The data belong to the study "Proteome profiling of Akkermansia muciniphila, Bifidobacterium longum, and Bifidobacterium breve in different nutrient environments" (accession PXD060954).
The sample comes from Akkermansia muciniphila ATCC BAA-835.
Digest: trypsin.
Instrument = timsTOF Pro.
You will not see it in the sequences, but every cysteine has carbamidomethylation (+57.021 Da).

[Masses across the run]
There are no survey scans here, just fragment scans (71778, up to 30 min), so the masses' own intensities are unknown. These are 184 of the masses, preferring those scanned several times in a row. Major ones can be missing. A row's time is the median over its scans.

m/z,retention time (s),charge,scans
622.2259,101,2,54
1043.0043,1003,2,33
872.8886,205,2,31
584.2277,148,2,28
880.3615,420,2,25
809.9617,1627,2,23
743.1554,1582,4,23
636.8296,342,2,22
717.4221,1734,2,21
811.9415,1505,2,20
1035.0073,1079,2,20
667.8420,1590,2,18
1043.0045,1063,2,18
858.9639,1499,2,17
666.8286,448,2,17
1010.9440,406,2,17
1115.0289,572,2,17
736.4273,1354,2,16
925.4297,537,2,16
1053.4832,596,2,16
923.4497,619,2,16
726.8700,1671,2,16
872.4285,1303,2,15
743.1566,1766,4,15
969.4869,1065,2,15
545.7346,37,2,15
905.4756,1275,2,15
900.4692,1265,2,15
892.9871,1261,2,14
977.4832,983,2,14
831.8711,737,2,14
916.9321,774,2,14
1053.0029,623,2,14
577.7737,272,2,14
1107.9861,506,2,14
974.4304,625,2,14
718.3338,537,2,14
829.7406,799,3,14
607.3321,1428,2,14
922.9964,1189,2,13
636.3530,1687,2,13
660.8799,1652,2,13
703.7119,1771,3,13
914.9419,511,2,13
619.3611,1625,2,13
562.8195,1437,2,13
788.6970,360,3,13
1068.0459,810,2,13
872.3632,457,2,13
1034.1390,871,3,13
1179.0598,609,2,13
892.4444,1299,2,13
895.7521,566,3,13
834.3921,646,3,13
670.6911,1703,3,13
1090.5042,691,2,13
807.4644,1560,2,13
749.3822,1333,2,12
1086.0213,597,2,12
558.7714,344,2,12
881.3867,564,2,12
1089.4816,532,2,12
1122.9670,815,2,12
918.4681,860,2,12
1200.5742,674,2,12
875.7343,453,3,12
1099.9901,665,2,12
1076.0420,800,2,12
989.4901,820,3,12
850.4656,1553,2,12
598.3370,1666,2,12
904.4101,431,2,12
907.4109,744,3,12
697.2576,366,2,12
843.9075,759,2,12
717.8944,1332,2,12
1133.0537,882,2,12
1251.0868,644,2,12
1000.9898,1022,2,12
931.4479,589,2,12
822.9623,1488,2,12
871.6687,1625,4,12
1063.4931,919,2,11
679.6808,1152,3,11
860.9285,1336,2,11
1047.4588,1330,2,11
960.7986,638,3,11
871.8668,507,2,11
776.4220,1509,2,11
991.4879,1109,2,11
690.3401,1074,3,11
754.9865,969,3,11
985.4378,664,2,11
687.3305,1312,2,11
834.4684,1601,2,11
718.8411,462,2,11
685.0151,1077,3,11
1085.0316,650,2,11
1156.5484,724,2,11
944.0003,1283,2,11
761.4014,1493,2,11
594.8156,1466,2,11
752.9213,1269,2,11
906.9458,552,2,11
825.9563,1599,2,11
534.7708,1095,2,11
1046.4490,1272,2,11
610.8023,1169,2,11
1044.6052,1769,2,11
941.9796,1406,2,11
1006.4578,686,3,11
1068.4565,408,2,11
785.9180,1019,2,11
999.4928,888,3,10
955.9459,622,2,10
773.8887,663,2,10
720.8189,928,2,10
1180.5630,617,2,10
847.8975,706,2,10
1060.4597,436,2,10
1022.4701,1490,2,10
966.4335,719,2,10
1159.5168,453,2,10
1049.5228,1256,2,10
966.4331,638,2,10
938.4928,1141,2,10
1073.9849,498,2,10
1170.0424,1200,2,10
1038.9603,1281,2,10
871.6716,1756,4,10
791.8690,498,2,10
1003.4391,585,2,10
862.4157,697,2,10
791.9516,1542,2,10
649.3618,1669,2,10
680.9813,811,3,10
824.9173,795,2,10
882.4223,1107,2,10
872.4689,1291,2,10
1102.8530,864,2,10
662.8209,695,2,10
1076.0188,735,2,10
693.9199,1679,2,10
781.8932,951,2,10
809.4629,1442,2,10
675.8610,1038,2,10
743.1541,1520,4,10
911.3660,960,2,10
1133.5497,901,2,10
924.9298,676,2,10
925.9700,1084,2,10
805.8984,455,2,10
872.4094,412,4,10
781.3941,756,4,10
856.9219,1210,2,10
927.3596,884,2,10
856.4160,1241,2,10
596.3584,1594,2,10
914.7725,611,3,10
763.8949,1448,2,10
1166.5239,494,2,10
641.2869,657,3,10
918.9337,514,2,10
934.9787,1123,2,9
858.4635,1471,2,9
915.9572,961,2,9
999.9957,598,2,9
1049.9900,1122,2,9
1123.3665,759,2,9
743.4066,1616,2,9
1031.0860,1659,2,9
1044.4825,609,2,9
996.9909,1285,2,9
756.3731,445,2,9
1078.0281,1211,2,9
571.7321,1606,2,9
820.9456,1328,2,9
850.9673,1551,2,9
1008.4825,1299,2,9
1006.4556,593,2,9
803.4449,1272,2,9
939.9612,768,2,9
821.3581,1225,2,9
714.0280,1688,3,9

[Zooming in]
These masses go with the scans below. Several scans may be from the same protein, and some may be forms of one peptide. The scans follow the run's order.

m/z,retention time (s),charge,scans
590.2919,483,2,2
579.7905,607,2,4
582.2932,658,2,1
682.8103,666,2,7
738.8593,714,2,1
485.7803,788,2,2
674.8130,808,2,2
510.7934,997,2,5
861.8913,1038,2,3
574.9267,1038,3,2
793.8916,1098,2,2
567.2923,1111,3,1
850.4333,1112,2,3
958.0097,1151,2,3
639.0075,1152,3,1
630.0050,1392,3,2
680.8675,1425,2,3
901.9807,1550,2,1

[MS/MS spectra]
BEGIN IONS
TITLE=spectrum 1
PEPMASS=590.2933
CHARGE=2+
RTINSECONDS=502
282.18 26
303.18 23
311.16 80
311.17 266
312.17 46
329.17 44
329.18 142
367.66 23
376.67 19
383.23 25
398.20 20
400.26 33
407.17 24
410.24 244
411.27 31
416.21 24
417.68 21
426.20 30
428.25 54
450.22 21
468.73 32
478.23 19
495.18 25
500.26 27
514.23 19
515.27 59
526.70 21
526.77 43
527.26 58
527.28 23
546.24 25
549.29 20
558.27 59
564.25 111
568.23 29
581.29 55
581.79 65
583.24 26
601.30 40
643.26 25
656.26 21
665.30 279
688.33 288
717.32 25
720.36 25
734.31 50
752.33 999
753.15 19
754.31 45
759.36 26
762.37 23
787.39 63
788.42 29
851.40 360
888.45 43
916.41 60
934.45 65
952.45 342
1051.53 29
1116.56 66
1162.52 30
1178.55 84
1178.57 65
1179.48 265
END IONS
Fragment ions: {"y3 +AGR": 303.18, "y5 +NM(+15.99)": 564.25, "y6 +T": 665.30, "y7 +S": 752.33, "y7++": 376.67, "y8 +V": 851.40, "y8++": 426.20, "y9 +T": 952.45, "y10 +V": 1051.53, "b4": 329.18, "b5 +V": 428.25, "b6 +S": 515.27, "y5-CH4SO": 500.26, "y6-CH4SO": 601.30, "y7-CH4SO": 688.33, "y8-NH3++": 417.68, "y9-CH4SO": 888.45, "y9-H2O": 934.45, "b4-H2O": 311.17, "b5-H2O": 410.24, "a5": 400.26, "precursor-H2O++": 581.29, "precursor-NH3++": 581.79}
Ranking:
1. GAVTVSTNM(+15.99)AGR [0.99]
Source protein: Protein translocase subunit SecA (secA, B2UPV6)

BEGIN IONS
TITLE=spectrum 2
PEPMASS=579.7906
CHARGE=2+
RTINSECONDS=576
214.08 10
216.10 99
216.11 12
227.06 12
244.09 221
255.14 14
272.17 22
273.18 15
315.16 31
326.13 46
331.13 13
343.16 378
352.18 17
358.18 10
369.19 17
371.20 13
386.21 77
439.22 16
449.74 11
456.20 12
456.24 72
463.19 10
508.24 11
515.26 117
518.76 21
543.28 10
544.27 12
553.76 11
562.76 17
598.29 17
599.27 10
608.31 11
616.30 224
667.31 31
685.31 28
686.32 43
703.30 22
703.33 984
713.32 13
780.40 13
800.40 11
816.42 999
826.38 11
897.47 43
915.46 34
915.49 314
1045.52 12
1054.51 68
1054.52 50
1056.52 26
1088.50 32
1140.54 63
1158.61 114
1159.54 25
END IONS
Fragment ions: {"y2 +PR": 272.17, "y3 +N": 386.21, "y4 +E": 515.26, "y5 +T": 616.30, "y6 +S": 703.33, "y7 +L": 816.42, "y8 +V": 915.49, "b2 +NE": 244.09, "b3 +V": 343.16, "b4 +L": 456.24, "b5 +S": 543.28, "y2-NH3": 255.14, "y3-NH3": 369.19, "y5-H2O": 598.29, "y8-H2O": 897.47, "b2-NH3": 227.06, "b3-NH3": 326.13, "b4-NH3": 439.22, "a2": 216.10, "a3": 315.16}
Ranking:
1. NEVLSTENPR [0.99]
Source protein: Protein translocase subunit SecA (secA, B2UPV6)

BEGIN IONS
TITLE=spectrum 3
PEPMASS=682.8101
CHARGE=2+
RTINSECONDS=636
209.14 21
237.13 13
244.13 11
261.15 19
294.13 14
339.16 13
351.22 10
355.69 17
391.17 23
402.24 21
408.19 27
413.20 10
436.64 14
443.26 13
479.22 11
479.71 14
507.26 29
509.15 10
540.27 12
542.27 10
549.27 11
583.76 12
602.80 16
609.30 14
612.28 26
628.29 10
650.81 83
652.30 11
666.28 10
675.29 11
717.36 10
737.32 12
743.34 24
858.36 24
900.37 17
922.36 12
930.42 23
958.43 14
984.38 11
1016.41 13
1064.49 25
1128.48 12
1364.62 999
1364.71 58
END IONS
Fragment ions: {"y2 +NK": 261.15, "y3 +M(+15.99)": 408.19, "y4 +V": 507.26, "y6 +DD": 737.32, "y7 +Y": 900.37, "y9 +LD": 1128.48, "b2 +HV": 237.13, "b6": 743.34, "b7 +D": 858.36, "b8++ +V": 479.22, "y2-NH3": 244.13, "y4-CH4SO": 443.26, "y9-CH4SO": 1064.49, "a2": 209.14, "precursor-CH4SO++": 650.81, "precursor": 1364.62}
Ranking:
1. HVLDYDDVM(+15.99)NK [0.90]
Source protein: Protein translocase subunit SecA (secA, B2UPV6)

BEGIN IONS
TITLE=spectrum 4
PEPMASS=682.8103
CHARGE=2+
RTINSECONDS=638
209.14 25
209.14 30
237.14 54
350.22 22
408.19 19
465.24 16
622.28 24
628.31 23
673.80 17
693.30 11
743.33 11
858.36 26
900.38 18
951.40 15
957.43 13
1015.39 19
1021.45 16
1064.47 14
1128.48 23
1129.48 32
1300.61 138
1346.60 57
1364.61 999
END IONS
The same precursor as scan 3 and at about the same time. Recurring here: that scan's b2, b6, b7, y3, y7 and y9.
Fragment ions: {"y3 +M(+15.99)NK": 408.19, "y5 +DV": 622.28, "y7 +YD": 900.38, "y8 +D": 1015.39, "y9 +L": 1128.48, "b2 +HV": 237.14, "b3 +L": 350.22, "b4 +D": 465.24, "b5 +Y": 628.31, "b6 +D": 743.33, "b7 +D": 858.36, "b8 +V": 957.43, "y8-CH4SO": 951.40, "a2": 209.14, "precursor-H2O++": 673.80, "precursor": 1364.61}
Ranking:
1. HVLDYDDVM(+15.99)NK [0.99]
Source protein: Protein translocase subunit SecA (secA, B2UPV6)

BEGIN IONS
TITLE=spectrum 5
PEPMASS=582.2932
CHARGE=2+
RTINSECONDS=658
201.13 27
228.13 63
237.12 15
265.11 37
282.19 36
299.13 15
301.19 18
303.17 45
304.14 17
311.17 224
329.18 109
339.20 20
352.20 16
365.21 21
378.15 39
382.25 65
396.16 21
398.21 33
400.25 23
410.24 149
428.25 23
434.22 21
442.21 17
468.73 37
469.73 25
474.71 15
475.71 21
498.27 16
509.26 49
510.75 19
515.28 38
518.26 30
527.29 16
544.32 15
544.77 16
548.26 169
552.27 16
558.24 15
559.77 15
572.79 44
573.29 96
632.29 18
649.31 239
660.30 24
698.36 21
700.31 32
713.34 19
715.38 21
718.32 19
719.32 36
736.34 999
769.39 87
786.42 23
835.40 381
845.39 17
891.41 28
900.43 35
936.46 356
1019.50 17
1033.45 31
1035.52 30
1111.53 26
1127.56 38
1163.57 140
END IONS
Relative to scan 1, the neutral mass is about 16.00 Da lighter. Recurring here: scan 1's b4, b5, b6 and y3. Shifted by that mass: that scan's y5 to 548.26, y6 to 649.31, y7 to 736.34, y8 to 835.40, y9 to 936.46.
Fragment ions: {"y3 +AGR": 303.17, "y4 +M": 434.22, "y5 +N": 548.26, "y6 +T": 649.31, "y7 +S": 736.34, "y8 +V": 835.40, "y9 +T": 936.46, "y9++": 468.73, "y10 +V": 1035.52, "y10++": 518.26, "b3 +GAV": 228.13, "b4 +T": 329.18, "b5 +V": 428.25, "b6 +S": 515.28, "y7-H2O": 718.32, "y7-NH3": 719.32, "y10-H2O++": 509.26, "y11-H2O++": 544.77, "b4-H2O": 311.17, "b5-H2O": 410.24, "b8-NH3": 713.34, "a4": 301.19, "precursor-H2O++": 573.29, "precursor": 1163.57}
Ranking:
1. GAVTVSTNMAGR [0.99]
Source protein: Protein translocase subunit SecA (secA, B2UPV6)

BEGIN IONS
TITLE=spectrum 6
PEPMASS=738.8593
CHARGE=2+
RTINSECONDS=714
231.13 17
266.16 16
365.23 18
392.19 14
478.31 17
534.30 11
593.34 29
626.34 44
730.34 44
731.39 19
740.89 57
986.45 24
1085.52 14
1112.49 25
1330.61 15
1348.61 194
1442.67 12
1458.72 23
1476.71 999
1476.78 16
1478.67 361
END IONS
Fragment ions: {"y3 +MNK": 392.19, "y9": 1112.49, "y11 +HV": 1348.61, "b2 +KH": 266.16, "b3 +V": 365.23, "b4 +L": 478.31, "b5 +D": 593.34, "b8 +YDD": 986.45, "b9 +V": 1085.52, "b11 +MN": 1330.61, "precursor-NH3++": 730.34, "precursor": 1476.71}
Ranking:
1. KHVLDYDDVMNK [0.99]
Source protein: Protein translocase subunit SecA (secA, B2UPV6)

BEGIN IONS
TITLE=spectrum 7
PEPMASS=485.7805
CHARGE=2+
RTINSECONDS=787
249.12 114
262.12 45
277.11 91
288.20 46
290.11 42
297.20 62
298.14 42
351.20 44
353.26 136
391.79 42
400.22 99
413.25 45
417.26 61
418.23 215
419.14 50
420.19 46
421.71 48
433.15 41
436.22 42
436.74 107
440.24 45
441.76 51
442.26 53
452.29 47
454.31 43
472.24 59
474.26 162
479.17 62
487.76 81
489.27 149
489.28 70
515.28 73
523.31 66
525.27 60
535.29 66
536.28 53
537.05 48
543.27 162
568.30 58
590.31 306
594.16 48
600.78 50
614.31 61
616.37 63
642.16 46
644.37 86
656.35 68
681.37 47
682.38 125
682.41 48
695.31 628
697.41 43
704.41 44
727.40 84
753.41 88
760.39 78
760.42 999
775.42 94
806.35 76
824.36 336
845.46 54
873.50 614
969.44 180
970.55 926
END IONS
Fragment ions: {"y4": 418.23, "y5 +A": 489.27, "y6 +T": 590.31, "y8 +GL": 760.42, "y9 +L": 873.50, "b7": 682.38, "b8 +A": 753.41, "y4-H2O": 400.22, "y5-NH3": 472.24, "precursor": 970.55}
Ranking:
1. PLGLTAEAAK [0.99]
Source protein: Protein translocase subunit SecA (secA, B2UPV6)

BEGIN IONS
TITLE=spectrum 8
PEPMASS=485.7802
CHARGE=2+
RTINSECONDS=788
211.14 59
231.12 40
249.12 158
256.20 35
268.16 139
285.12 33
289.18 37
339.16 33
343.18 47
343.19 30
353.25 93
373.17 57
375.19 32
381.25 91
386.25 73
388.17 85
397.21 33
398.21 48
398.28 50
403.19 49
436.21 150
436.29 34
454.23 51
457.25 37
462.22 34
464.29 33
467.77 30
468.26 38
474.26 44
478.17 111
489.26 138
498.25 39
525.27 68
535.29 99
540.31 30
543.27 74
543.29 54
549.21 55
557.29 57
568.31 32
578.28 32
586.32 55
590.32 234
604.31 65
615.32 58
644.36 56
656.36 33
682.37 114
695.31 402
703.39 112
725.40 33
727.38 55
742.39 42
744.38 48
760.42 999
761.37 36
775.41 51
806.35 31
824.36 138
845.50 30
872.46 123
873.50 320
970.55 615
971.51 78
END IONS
The same precursor as scan 7 and at about the same time. Recurring here: that scan's b7, y5, y8 and y9.
Fragment ions: {"y3 +AAK": 289.18, "y5 +AE": 489.26, "y7 +LT": 703.39, "y8 +G": 760.42, "y9 +L": 873.50, "b2 +PL": 211.14, "b3 +G": 268.16, "b4 +L": 381.25, "b7 +TAE": 682.37, "y7-H2O++": 343.19, "a4": 353.25, "precursor": 970.55, "internal TAEA": 373.17}
Ranking:
1. PLGLTAEAAK [0.99]
Source protein: Protein translocase subunit SecA (secA, B2UPV6)

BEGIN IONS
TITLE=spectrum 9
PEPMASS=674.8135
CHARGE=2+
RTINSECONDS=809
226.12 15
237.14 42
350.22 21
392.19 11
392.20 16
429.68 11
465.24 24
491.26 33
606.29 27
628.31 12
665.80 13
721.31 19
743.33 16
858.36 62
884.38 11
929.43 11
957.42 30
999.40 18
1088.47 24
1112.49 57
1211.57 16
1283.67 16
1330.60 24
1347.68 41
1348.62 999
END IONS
Compared with scan 3, the neutral mass is about 15.99 Da lighter. Shared peaks include scan 3's b2, b6 and b7. Moved by the same mass: scan 3's y3 to 392.20, y4 to 491.26, y6 to 721.31, y7 to 884.38, y9 to 1112.49.
Fragment ions: {"y3 +MNK": 392.20, "y4 +V": 491.26, "y5 +D": 606.29, "y6 +D": 721.31, "y7 +Y": 884.38, "y8 +D": 999.40, "y9 +L": 1112.49, "y10 +V": 1211.57, "b2 +HV": 237.14, "b3 +L": 350.22, "b4 +D": 465.24, "b5 +Y": 628.31, "b6 +D": 743.33, "b7 +D": 858.36, "b7++": 429.68, "b8 +V": 957.42, "b9 +M": 1088.47, "a8": 929.43, "precursor-H2O++": 665.80, "precursor": 1348.62}
Ranking:
1. HVLDYDDVMNK [0.99]
Source protein: Protein translocase subunit SecA (secA, B2UPV6)

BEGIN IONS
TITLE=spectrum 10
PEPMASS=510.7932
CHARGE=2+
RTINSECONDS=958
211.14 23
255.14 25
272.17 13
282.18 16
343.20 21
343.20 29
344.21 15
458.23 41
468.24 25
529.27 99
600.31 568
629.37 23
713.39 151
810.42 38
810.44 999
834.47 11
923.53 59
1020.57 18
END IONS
Fragment ions: nothing assigned
Ranking: unidentified

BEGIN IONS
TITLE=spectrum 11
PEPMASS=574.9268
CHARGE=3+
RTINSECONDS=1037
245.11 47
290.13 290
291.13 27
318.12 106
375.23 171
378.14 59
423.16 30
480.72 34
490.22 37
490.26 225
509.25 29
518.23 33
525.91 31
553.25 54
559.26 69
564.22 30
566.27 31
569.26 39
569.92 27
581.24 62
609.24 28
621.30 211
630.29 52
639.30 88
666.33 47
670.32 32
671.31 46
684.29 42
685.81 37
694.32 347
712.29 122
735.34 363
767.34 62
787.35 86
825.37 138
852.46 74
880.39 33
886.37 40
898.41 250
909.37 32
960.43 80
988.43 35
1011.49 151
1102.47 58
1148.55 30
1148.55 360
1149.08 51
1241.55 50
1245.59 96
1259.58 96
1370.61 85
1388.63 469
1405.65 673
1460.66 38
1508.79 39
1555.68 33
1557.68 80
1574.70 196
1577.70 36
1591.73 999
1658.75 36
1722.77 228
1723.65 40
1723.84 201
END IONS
Fragment ions: {"y3 +SLR": 375.23, "y4 +D": 490.26, "y5 +M": 621.30, "y6 +N": 735.34, "y7 +Y": 898.41, "y8 +L": 1011.49, "y9 +H": 1148.55, "y10++ +E": 639.30, "y11 +Q": 1405.65, "y12 +W": 1591.73, "b2 +MW": 318.12, "b5 +QEH": 712.29, "b6 +L": 825.37, "b7 +Y": 988.43, "b8 +N": 1102.47, "y7-H2O": 880.39, "y9-NH3++": 566.27, "y10-H2O": 1259.58, "y10-H2O++": 630.29, "y11-NH3": 1388.63, "y11-H2O++": 694.32, "y12-NH3": 1574.70, "a2": 290.13, "a5": 684.29, "a7": 960.43, "precursor-NH3+++": 569.26, "precursor": 1722.77, "internal WQEH": 581.24}
Ranking:
1. MWQEHLYNMDSLR [0.99]
Source protein: Protein translocase subunit SecA (secA, B2UPV6)

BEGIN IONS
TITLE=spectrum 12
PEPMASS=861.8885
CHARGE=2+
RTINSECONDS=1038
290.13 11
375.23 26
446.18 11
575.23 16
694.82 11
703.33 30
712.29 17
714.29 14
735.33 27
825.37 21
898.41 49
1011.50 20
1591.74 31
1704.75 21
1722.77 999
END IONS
Same neutral mass as scan 11, in a different charge state and at about the same time. Shared peaks include scan 11's b5, b6, y3, y6, y7, y8 and y12.
Fragment ions: {"y3 +SLR": 375.23, "y6 +NMD": 735.33, "y7 +Y": 898.41, "y8 +L": 1011.50, "y11++ +QEH": 703.33, "y12 +W": 1591.74, "b3 +MWQ": 446.18, "b4 +E": 575.23, "b5 +H": 712.29, "b6 +L": 825.37, "y11-NH3++": 694.82, "a2": 290.13, "precursor": 1722.77}
Ranking:
1. MWQEHLYNMDSLR [0.99]
Source protein: Protein translocase subunit SecA (secA, B2UPV6)

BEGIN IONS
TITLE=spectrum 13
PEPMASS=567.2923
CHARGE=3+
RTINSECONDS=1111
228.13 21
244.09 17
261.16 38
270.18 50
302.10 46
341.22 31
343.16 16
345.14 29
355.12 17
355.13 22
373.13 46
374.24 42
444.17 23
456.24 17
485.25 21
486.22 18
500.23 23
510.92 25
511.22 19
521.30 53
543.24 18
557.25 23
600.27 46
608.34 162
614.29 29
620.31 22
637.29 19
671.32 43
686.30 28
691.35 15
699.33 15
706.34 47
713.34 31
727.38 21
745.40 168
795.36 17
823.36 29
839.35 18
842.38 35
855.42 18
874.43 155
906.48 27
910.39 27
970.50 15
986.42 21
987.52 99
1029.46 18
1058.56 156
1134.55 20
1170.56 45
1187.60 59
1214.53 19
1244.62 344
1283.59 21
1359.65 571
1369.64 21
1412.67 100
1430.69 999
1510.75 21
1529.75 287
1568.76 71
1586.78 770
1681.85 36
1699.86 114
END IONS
Fragment ions: {"y2 +NK": 261.16, "y3 +L": 374.24, "y4 +F": 521.30, "y5 +S": 608.34, "y6 +H": 745.40, "y7 +E": 874.43, "y8 +L": 987.52, "y9 +A": 1058.56, "y10 +E": 1187.60, "y11 +G": 1244.62, "y12 +D": 1359.65, "y13 +A": 1430.69, "y14 +V": 1529.75, "y15 +G": 1586.78, "b3 +LGV": 270.18, "b4 +A": 341.22, "b5 +D": 456.24, "b8 +GEA": 713.34, "y6-H2O": 727.38, "y8-NH3": 970.50, "y12-H2O++": 671.32, "y13-H2O": 1412.67, "y15-H2O": 1568.76, "precursor": 1699.86, "internal LN": 228.13, "internal ADG": 244.09, "internal DGE": 302.10, "internal GVAD": 343.16, "internal ADGE": 373.13, "internal HSFL": 485.25}
Ranking:
1. LGVADGEALEHSFLNK [0.99]
Source protein: Protein translocase subunit SecA (secA, B2UPV6)

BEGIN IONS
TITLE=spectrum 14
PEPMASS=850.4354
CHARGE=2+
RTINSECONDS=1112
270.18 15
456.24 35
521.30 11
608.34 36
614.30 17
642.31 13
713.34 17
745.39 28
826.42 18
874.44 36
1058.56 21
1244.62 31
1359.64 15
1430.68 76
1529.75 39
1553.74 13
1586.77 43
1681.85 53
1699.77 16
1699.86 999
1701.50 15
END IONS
The same neutral mass as scan 13, at another charge and at about the same time. The peaks in common include that scan's y6, y7, y9, y11, y12, y13, y14 and y15.
Fragment ions: {"y4": 521.30, "y5 +S": 608.34, "y6 +H": 745.39, "y7 +E": 874.44, "y9 +AL": 1058.56, "y11 +GE": 1244.62, "y12 +D": 1359.64, "y13 +A": 1430.68, "y14 +V": 1529.75, "y15 +G": 1586.77, "b3 +LGV": 270.18, "b5 +AD": 456.24, "b7 +GE": 642.31, "b8 +A": 713.34, "b9 +L": 826.42, "b15": 1553.74, "y11-NH3++": 614.30, "precursor": 1699.86}
Ranking:
1. LGVADGEALEHSFLNK [0.99]
Source protein: Protein translocase subunit SecA (secA, B2UPV6)

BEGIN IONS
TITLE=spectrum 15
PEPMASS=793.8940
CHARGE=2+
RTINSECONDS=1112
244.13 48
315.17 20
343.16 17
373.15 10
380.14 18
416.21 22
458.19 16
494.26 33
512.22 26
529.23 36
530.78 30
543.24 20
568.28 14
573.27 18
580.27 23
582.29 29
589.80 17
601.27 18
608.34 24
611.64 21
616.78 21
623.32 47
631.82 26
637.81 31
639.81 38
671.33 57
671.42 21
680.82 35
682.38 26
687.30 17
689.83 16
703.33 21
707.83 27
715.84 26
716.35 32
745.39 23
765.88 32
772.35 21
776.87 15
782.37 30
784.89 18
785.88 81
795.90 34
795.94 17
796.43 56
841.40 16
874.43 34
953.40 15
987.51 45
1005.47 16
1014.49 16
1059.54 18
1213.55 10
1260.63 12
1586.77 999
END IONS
Against scan 13, the neutral mass is about 113.08 Da lighter. The peaks in common include that scan's y5, y6, y7 and y8. Shifted by that mass: scan 13's b5 to 343.16 (b4 here).
Fragment ions: {"y5": 608.34, "y6 +H": 745.39, "y7 +E": 874.43, "y8 +L": 987.51, "y8++": 494.26, "y13++": 715.84, "b4": 343.16, "b6 +GE": 529.23, "b12": 1213.55, "y2-NH3": 244.13, "y12-H2O++": 671.33, "precursor-H2O++": 784.89, "precursor": 1586.77, "y13++ isotope": 716.35}
Ranking:
1. GVADGEALEHSFLNK [0.99]
Source protein: Protein translocase subunit SecA (secA, B2UPV6)

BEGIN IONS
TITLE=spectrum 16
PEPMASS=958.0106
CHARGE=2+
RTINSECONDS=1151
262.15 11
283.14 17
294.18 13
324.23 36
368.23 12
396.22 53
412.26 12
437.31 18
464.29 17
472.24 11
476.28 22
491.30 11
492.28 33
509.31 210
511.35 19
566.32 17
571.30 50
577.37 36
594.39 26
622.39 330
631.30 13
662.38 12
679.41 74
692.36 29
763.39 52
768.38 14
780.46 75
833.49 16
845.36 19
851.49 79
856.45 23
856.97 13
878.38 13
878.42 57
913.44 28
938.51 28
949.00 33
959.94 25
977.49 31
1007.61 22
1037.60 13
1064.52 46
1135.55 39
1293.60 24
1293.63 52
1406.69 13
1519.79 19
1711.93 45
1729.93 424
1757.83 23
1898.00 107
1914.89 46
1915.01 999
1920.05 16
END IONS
Fragment ions: {"y2 +SR": 262.15, "y4 +TL": 476.28, "y6 +SE": 692.36, "y7 +A": 763.39, "y8 +D": 878.42, "y9 +V": 977.49, "y10 +S": 1064.52, "y11 +A": 1135.55, "y13 +GT": 1293.63, "y14 +I": 1406.69, "y15 +L": 1519.79, "y17 +PI": 1729.93, "b3 +GQP": 283.14, "b4 +I": 396.22, "b5 +L": 509.31, "b6 +I": 622.39, "b7 +G": 679.41, "b8 +T": 780.46, "b9 +A": 851.49, "b11 +SV": 1037.60, "y17-H2O": 1711.93, "y17-H2O++": 856.45, "b5-H2O": 491.30, "b5-NH3": 492.28, "b7-NH3": 662.38, "b9-H2O": 833.49, "a4": 368.23, "a6": 594.39, "precursor-H2O++": 949.00, "precursor": 1915.01, "internal PIL": 324.23, "internal PILI": 437.31}
Ranking:
1. GQPILIGTASVDASETLSR [0.99]
Source protein: Protein translocase subunit SecA (secA, B2UPV6)

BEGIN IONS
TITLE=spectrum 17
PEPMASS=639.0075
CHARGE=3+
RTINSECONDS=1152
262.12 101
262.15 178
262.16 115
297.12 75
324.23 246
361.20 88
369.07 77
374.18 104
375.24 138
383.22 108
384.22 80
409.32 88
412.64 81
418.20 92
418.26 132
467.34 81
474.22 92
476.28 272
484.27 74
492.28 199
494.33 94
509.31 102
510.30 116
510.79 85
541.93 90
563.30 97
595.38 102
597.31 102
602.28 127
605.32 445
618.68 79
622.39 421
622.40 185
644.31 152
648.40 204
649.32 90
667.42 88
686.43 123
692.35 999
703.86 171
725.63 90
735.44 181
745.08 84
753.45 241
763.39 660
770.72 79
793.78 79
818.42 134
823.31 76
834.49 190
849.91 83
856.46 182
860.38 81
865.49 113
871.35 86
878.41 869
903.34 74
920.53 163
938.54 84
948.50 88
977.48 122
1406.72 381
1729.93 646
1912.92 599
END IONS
Same neutral mass as scan 16, in a different charge state and at about the same time. The peaks in common include scan 16's y2, y4, y6, y7, y8, y9, y14 and y17.
Fragment ions: {"y2 +SR": 262.15, "y3 +L": 375.24, "y4 +T": 476.28, "y5 +E": 605.32, "y6 +S": 692.35, "y7 +A": 763.39, "y8 +D": 878.41, "y9 +V": 977.48, "y14": 1406.72, "y14++": 703.86, "y17 +PIL": 1729.93, "b5": 509.31, "b6 +I": 622.40, "b10": 938.54, "y17-H2O++": 856.46, "b5-NH3": 492.28, "b10-H2O": 920.53, "internal PILIG": 494.33, "internal PILIGT": 595.38}
Ranking:
1. GQPILIGTASVDASETLSR [0.99]
Source protein: Protein translocase subunit SecA (secA, B2UPV6)

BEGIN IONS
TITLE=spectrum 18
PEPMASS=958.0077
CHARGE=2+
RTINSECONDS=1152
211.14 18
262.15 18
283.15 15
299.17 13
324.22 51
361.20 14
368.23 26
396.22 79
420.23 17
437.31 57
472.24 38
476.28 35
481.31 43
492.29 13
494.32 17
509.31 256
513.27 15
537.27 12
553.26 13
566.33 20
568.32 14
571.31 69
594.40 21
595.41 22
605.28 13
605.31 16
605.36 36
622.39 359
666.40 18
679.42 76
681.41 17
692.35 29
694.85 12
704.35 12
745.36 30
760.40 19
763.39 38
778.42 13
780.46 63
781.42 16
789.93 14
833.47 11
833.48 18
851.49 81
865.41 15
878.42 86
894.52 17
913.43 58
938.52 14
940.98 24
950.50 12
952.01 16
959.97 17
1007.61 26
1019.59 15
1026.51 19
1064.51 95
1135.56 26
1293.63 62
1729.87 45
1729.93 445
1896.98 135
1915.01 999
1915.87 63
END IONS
The same neutral mass as scan 17, in a different charge state and at about the same time. Shared peaks include scan 17's b6, b10, y2, y4, y6, y7, y8 and y17.
Fragment ions: {"y2 +SR": 262.15, "y4 +TL": 476.28, "y6 +SE": 692.35, "y7 +A": 763.39, "y8 +D": 878.42, "y10 +SV": 1064.51, "y11 +A": 1135.56, "y13 +GT": 1293.63, "y15++ +LI": 760.40, "y17 +PI": 1729.93, "b3 +GQP": 283.15, "b4 +I": 396.22, "b5 +L": 509.31, "b6 +I": 622.39, "b7 +G": 679.42, "b8 +T": 780.46, "b9 +A": 851.49, "b10 +S": 938.52, "y14-H2O++": 694.85, "b5-NH3": 492.29, "b6-NH3": 605.36, "b9-H2O": 833.48, "b11-H2O": 1019.59, "a4": 368.23, "a5": 481.31, "precursor": 1915.01, "internal PI": 211.14, "internal PIL": 324.22, "internal PILI": 437.31}
Ranking:
1. GQPILIGTASVDASETLSR [0.99]
Source protein: Protein translocase subunit SecA (secA, B2UPV6)

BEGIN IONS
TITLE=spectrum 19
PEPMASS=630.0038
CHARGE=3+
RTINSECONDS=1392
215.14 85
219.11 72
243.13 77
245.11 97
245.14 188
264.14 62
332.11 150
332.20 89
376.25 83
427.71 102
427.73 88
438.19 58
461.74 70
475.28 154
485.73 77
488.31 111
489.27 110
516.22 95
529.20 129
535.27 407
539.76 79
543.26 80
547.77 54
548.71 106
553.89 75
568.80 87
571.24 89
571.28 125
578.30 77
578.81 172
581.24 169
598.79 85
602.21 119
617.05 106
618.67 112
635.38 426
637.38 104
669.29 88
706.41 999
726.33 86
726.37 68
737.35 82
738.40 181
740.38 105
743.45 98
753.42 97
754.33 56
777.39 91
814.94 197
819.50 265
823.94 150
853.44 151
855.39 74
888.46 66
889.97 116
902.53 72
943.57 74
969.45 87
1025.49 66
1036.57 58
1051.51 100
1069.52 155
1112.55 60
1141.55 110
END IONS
Fragment ions: {"y4": 488.31, "y5 +F": 635.38, "y6 +A": 706.41, "y7 +I": 819.50, "b2 +LE": 243.13, "b7": 853.44, "b9 +DT": 1069.52, "b9++": 535.27, "y2-NH3": 245.11, "y8-H2O": 902.53, "y14-NH3++": 814.94, "b9-H2O": 1051.51, "a2": 215.14, "internal DDT": 332.11, "internal FLID": 489.27}
Ranking:
1. LEERPIDDTIAFLIDK [0.90]
Source protein: Protein translocase subunit SecA (secA, B2UPV6)

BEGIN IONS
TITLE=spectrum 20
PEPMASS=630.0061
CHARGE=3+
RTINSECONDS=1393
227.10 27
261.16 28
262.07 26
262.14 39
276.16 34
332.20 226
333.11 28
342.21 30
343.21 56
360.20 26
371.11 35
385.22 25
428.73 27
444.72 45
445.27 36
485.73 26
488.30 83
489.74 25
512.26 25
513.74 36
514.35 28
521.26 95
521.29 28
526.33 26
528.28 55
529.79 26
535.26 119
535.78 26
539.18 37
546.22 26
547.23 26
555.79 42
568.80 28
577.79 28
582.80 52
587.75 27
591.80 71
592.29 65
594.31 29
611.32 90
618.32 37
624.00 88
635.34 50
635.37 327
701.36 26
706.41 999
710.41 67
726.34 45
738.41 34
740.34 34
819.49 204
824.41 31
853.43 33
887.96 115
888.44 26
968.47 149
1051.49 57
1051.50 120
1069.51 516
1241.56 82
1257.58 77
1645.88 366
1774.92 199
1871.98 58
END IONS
Same precursor as scan 19 and at about the same time. Recurring here: that scan's b7, b9, b9++, y4, y5, y6 and y7.
Fragment ions: {"y2 +DK": 262.14, "y4 +LI": 488.30, "y5 +F": 635.37, "y6 +A": 706.41, "y7 +I": 819.49, "y14": 1645.88, "y15 +E": 1774.92, "y15++": 887.96, "b4": 528.28, "b6 +PI": 738.41, "b7 +D": 853.43, "b8 +D": 968.47, "b9 +T": 1069.51, "b9++": 535.26, "b10++ +I": 591.80, "b9-H2O": 1051.50, "b10-H2O++": 582.80, "b11-H2O++": 618.32, "precursor-H2O+++": 624.00, "internal FL": 261.16}
Ranking:
1. LEERPIDDTIAFLIDK [0.99]
Source protein: Protein translocase subunit SecA (secA, B2UPV6)

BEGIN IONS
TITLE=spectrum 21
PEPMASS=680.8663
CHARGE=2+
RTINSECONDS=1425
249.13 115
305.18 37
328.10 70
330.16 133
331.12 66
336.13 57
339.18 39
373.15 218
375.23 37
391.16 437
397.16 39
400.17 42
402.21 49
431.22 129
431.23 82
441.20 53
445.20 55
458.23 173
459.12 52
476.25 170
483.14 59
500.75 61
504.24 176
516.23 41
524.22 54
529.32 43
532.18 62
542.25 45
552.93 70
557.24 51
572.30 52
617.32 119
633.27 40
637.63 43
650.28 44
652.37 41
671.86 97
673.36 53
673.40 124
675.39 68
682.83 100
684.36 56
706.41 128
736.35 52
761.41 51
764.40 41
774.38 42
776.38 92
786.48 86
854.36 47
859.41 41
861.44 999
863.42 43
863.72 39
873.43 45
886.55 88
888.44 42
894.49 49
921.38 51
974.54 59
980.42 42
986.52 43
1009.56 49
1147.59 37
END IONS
Fragment ions: {"y3 +IDK": 375.23, "y6 +AFL": 706.41, "b4": 441.20, "b5 +T": 542.25, "b8 +IAF": 873.43, "b9 +L": 986.52, "precursor-H2O++": 671.86}
Ranking:
1. PIDDTIAFLIDK [0.35]
Source protein: Protein translocase subunit SecA (secA, B2UPV6), if the peptide is right

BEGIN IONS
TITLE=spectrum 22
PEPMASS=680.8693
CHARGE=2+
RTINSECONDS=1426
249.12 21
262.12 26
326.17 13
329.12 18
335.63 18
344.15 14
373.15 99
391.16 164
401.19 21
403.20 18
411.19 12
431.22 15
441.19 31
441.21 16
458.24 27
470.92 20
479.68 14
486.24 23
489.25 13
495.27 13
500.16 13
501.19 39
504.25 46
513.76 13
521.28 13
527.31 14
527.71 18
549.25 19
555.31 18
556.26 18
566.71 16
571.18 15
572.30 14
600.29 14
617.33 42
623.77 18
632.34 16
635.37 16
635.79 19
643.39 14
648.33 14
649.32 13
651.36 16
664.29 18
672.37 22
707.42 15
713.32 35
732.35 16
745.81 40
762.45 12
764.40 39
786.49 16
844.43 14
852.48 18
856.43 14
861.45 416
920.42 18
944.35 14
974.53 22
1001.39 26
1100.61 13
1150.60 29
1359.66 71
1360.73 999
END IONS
Fragment ions: {"y5": 635.37, "y10": 1150.60, "y11++ +I": 632.34, "b3 +PID": 326.17, "b4 +D": 441.19, "precursor-NH3++": 672.37, "precursor": 1360.73}
Ranking:
1. PIDDTIAFLIDK [0.55]
Source protein: Protein translocase subunit SecA (secA, B2UPV6), if the peptide is right

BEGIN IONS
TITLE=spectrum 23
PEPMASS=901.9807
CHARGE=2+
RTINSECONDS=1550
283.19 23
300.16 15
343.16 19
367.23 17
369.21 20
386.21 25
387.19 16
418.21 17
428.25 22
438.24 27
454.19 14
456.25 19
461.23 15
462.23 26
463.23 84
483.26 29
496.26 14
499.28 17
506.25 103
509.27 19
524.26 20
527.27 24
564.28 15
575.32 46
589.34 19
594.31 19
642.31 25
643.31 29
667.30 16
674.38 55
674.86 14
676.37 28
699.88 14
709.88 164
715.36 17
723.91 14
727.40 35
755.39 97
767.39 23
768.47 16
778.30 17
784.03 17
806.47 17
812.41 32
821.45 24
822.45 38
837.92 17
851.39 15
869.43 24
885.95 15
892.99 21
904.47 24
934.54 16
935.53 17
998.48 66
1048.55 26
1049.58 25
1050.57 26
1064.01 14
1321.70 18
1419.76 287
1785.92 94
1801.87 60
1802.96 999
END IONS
Fragment ions: {"y4": 462.23, "y5 +L": 575.32, "y6 +V": 674.38, "y7 +F": 821.45, "y8 +L": 934.54, "y14++": 723.91, "b3 +LGE": 300.16, "b5 +GV": 456.25, "b6 +A": 527.27, "b7 +D": 642.31, "b8 +L": 755.39, "b9 +G": 812.41, "b10 +G": 869.43, "y3-H2O": 387.19, "b5-H2O": 438.24, "b6-H2O": 509.27, "a6": 499.28, "a8": 727.40, "precursor-H2O++": 892.99, "precursor": 1802.96}
Ranking:
1. LGEGVADLGGLFVLGTER [0.99]
Source protein: Protein translocase subunit SecA (secA, B2UPV6)

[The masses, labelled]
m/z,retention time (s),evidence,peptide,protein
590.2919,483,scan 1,GAVTVSTNM(+15.99)AGR,secA
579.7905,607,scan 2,NEVLSTENPR,secA
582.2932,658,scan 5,GAVTVSTNMAGR,secA
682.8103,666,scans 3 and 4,HVLDYDDVM(+15.99)NK,secA
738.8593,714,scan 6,KHVLDYDDVMNK,secA
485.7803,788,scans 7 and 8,PLGLTAEAAK,secA
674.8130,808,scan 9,HVLDYDDVMNK,secA
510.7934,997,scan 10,unassigned,-
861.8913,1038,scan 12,MWQEHLYNMDSLR,secA
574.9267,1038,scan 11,MWQEHLYNMDSLR,secA
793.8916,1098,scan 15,GVADGEALEHSFLNK,secA
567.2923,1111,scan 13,LGVADGEALEHSFLNK,secA
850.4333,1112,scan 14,LGVADGEALEHSFLNK,secA
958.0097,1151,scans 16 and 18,GQPILIGTASVDASETLSR,secA
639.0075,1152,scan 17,GQPILIGTASVDASETLSR,secA
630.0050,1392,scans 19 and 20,LEERPIDDTIAFLIDK,secA
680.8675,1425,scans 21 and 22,PIDDTIAFLIDK (uncertain),"secA, if the peptide is right"
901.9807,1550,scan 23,LGEGVADLGGLFVLGTER,secA

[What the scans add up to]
- Scans 1, 2, 3, 4, 5, 6, 7, 8, 9, 11, 12, 13, 14, 15, 16, 17, 18, 19, 20 and 23: 11 peptides of Protein translocase subunit SecA (secA, B2UPV6). These scans cover residues 622-640, 671-682, 688-705, 755-770, 788-799, 809-818, 859-884 and 916-928 of its 1117 residues. Scans 21 and 22 may belong here too.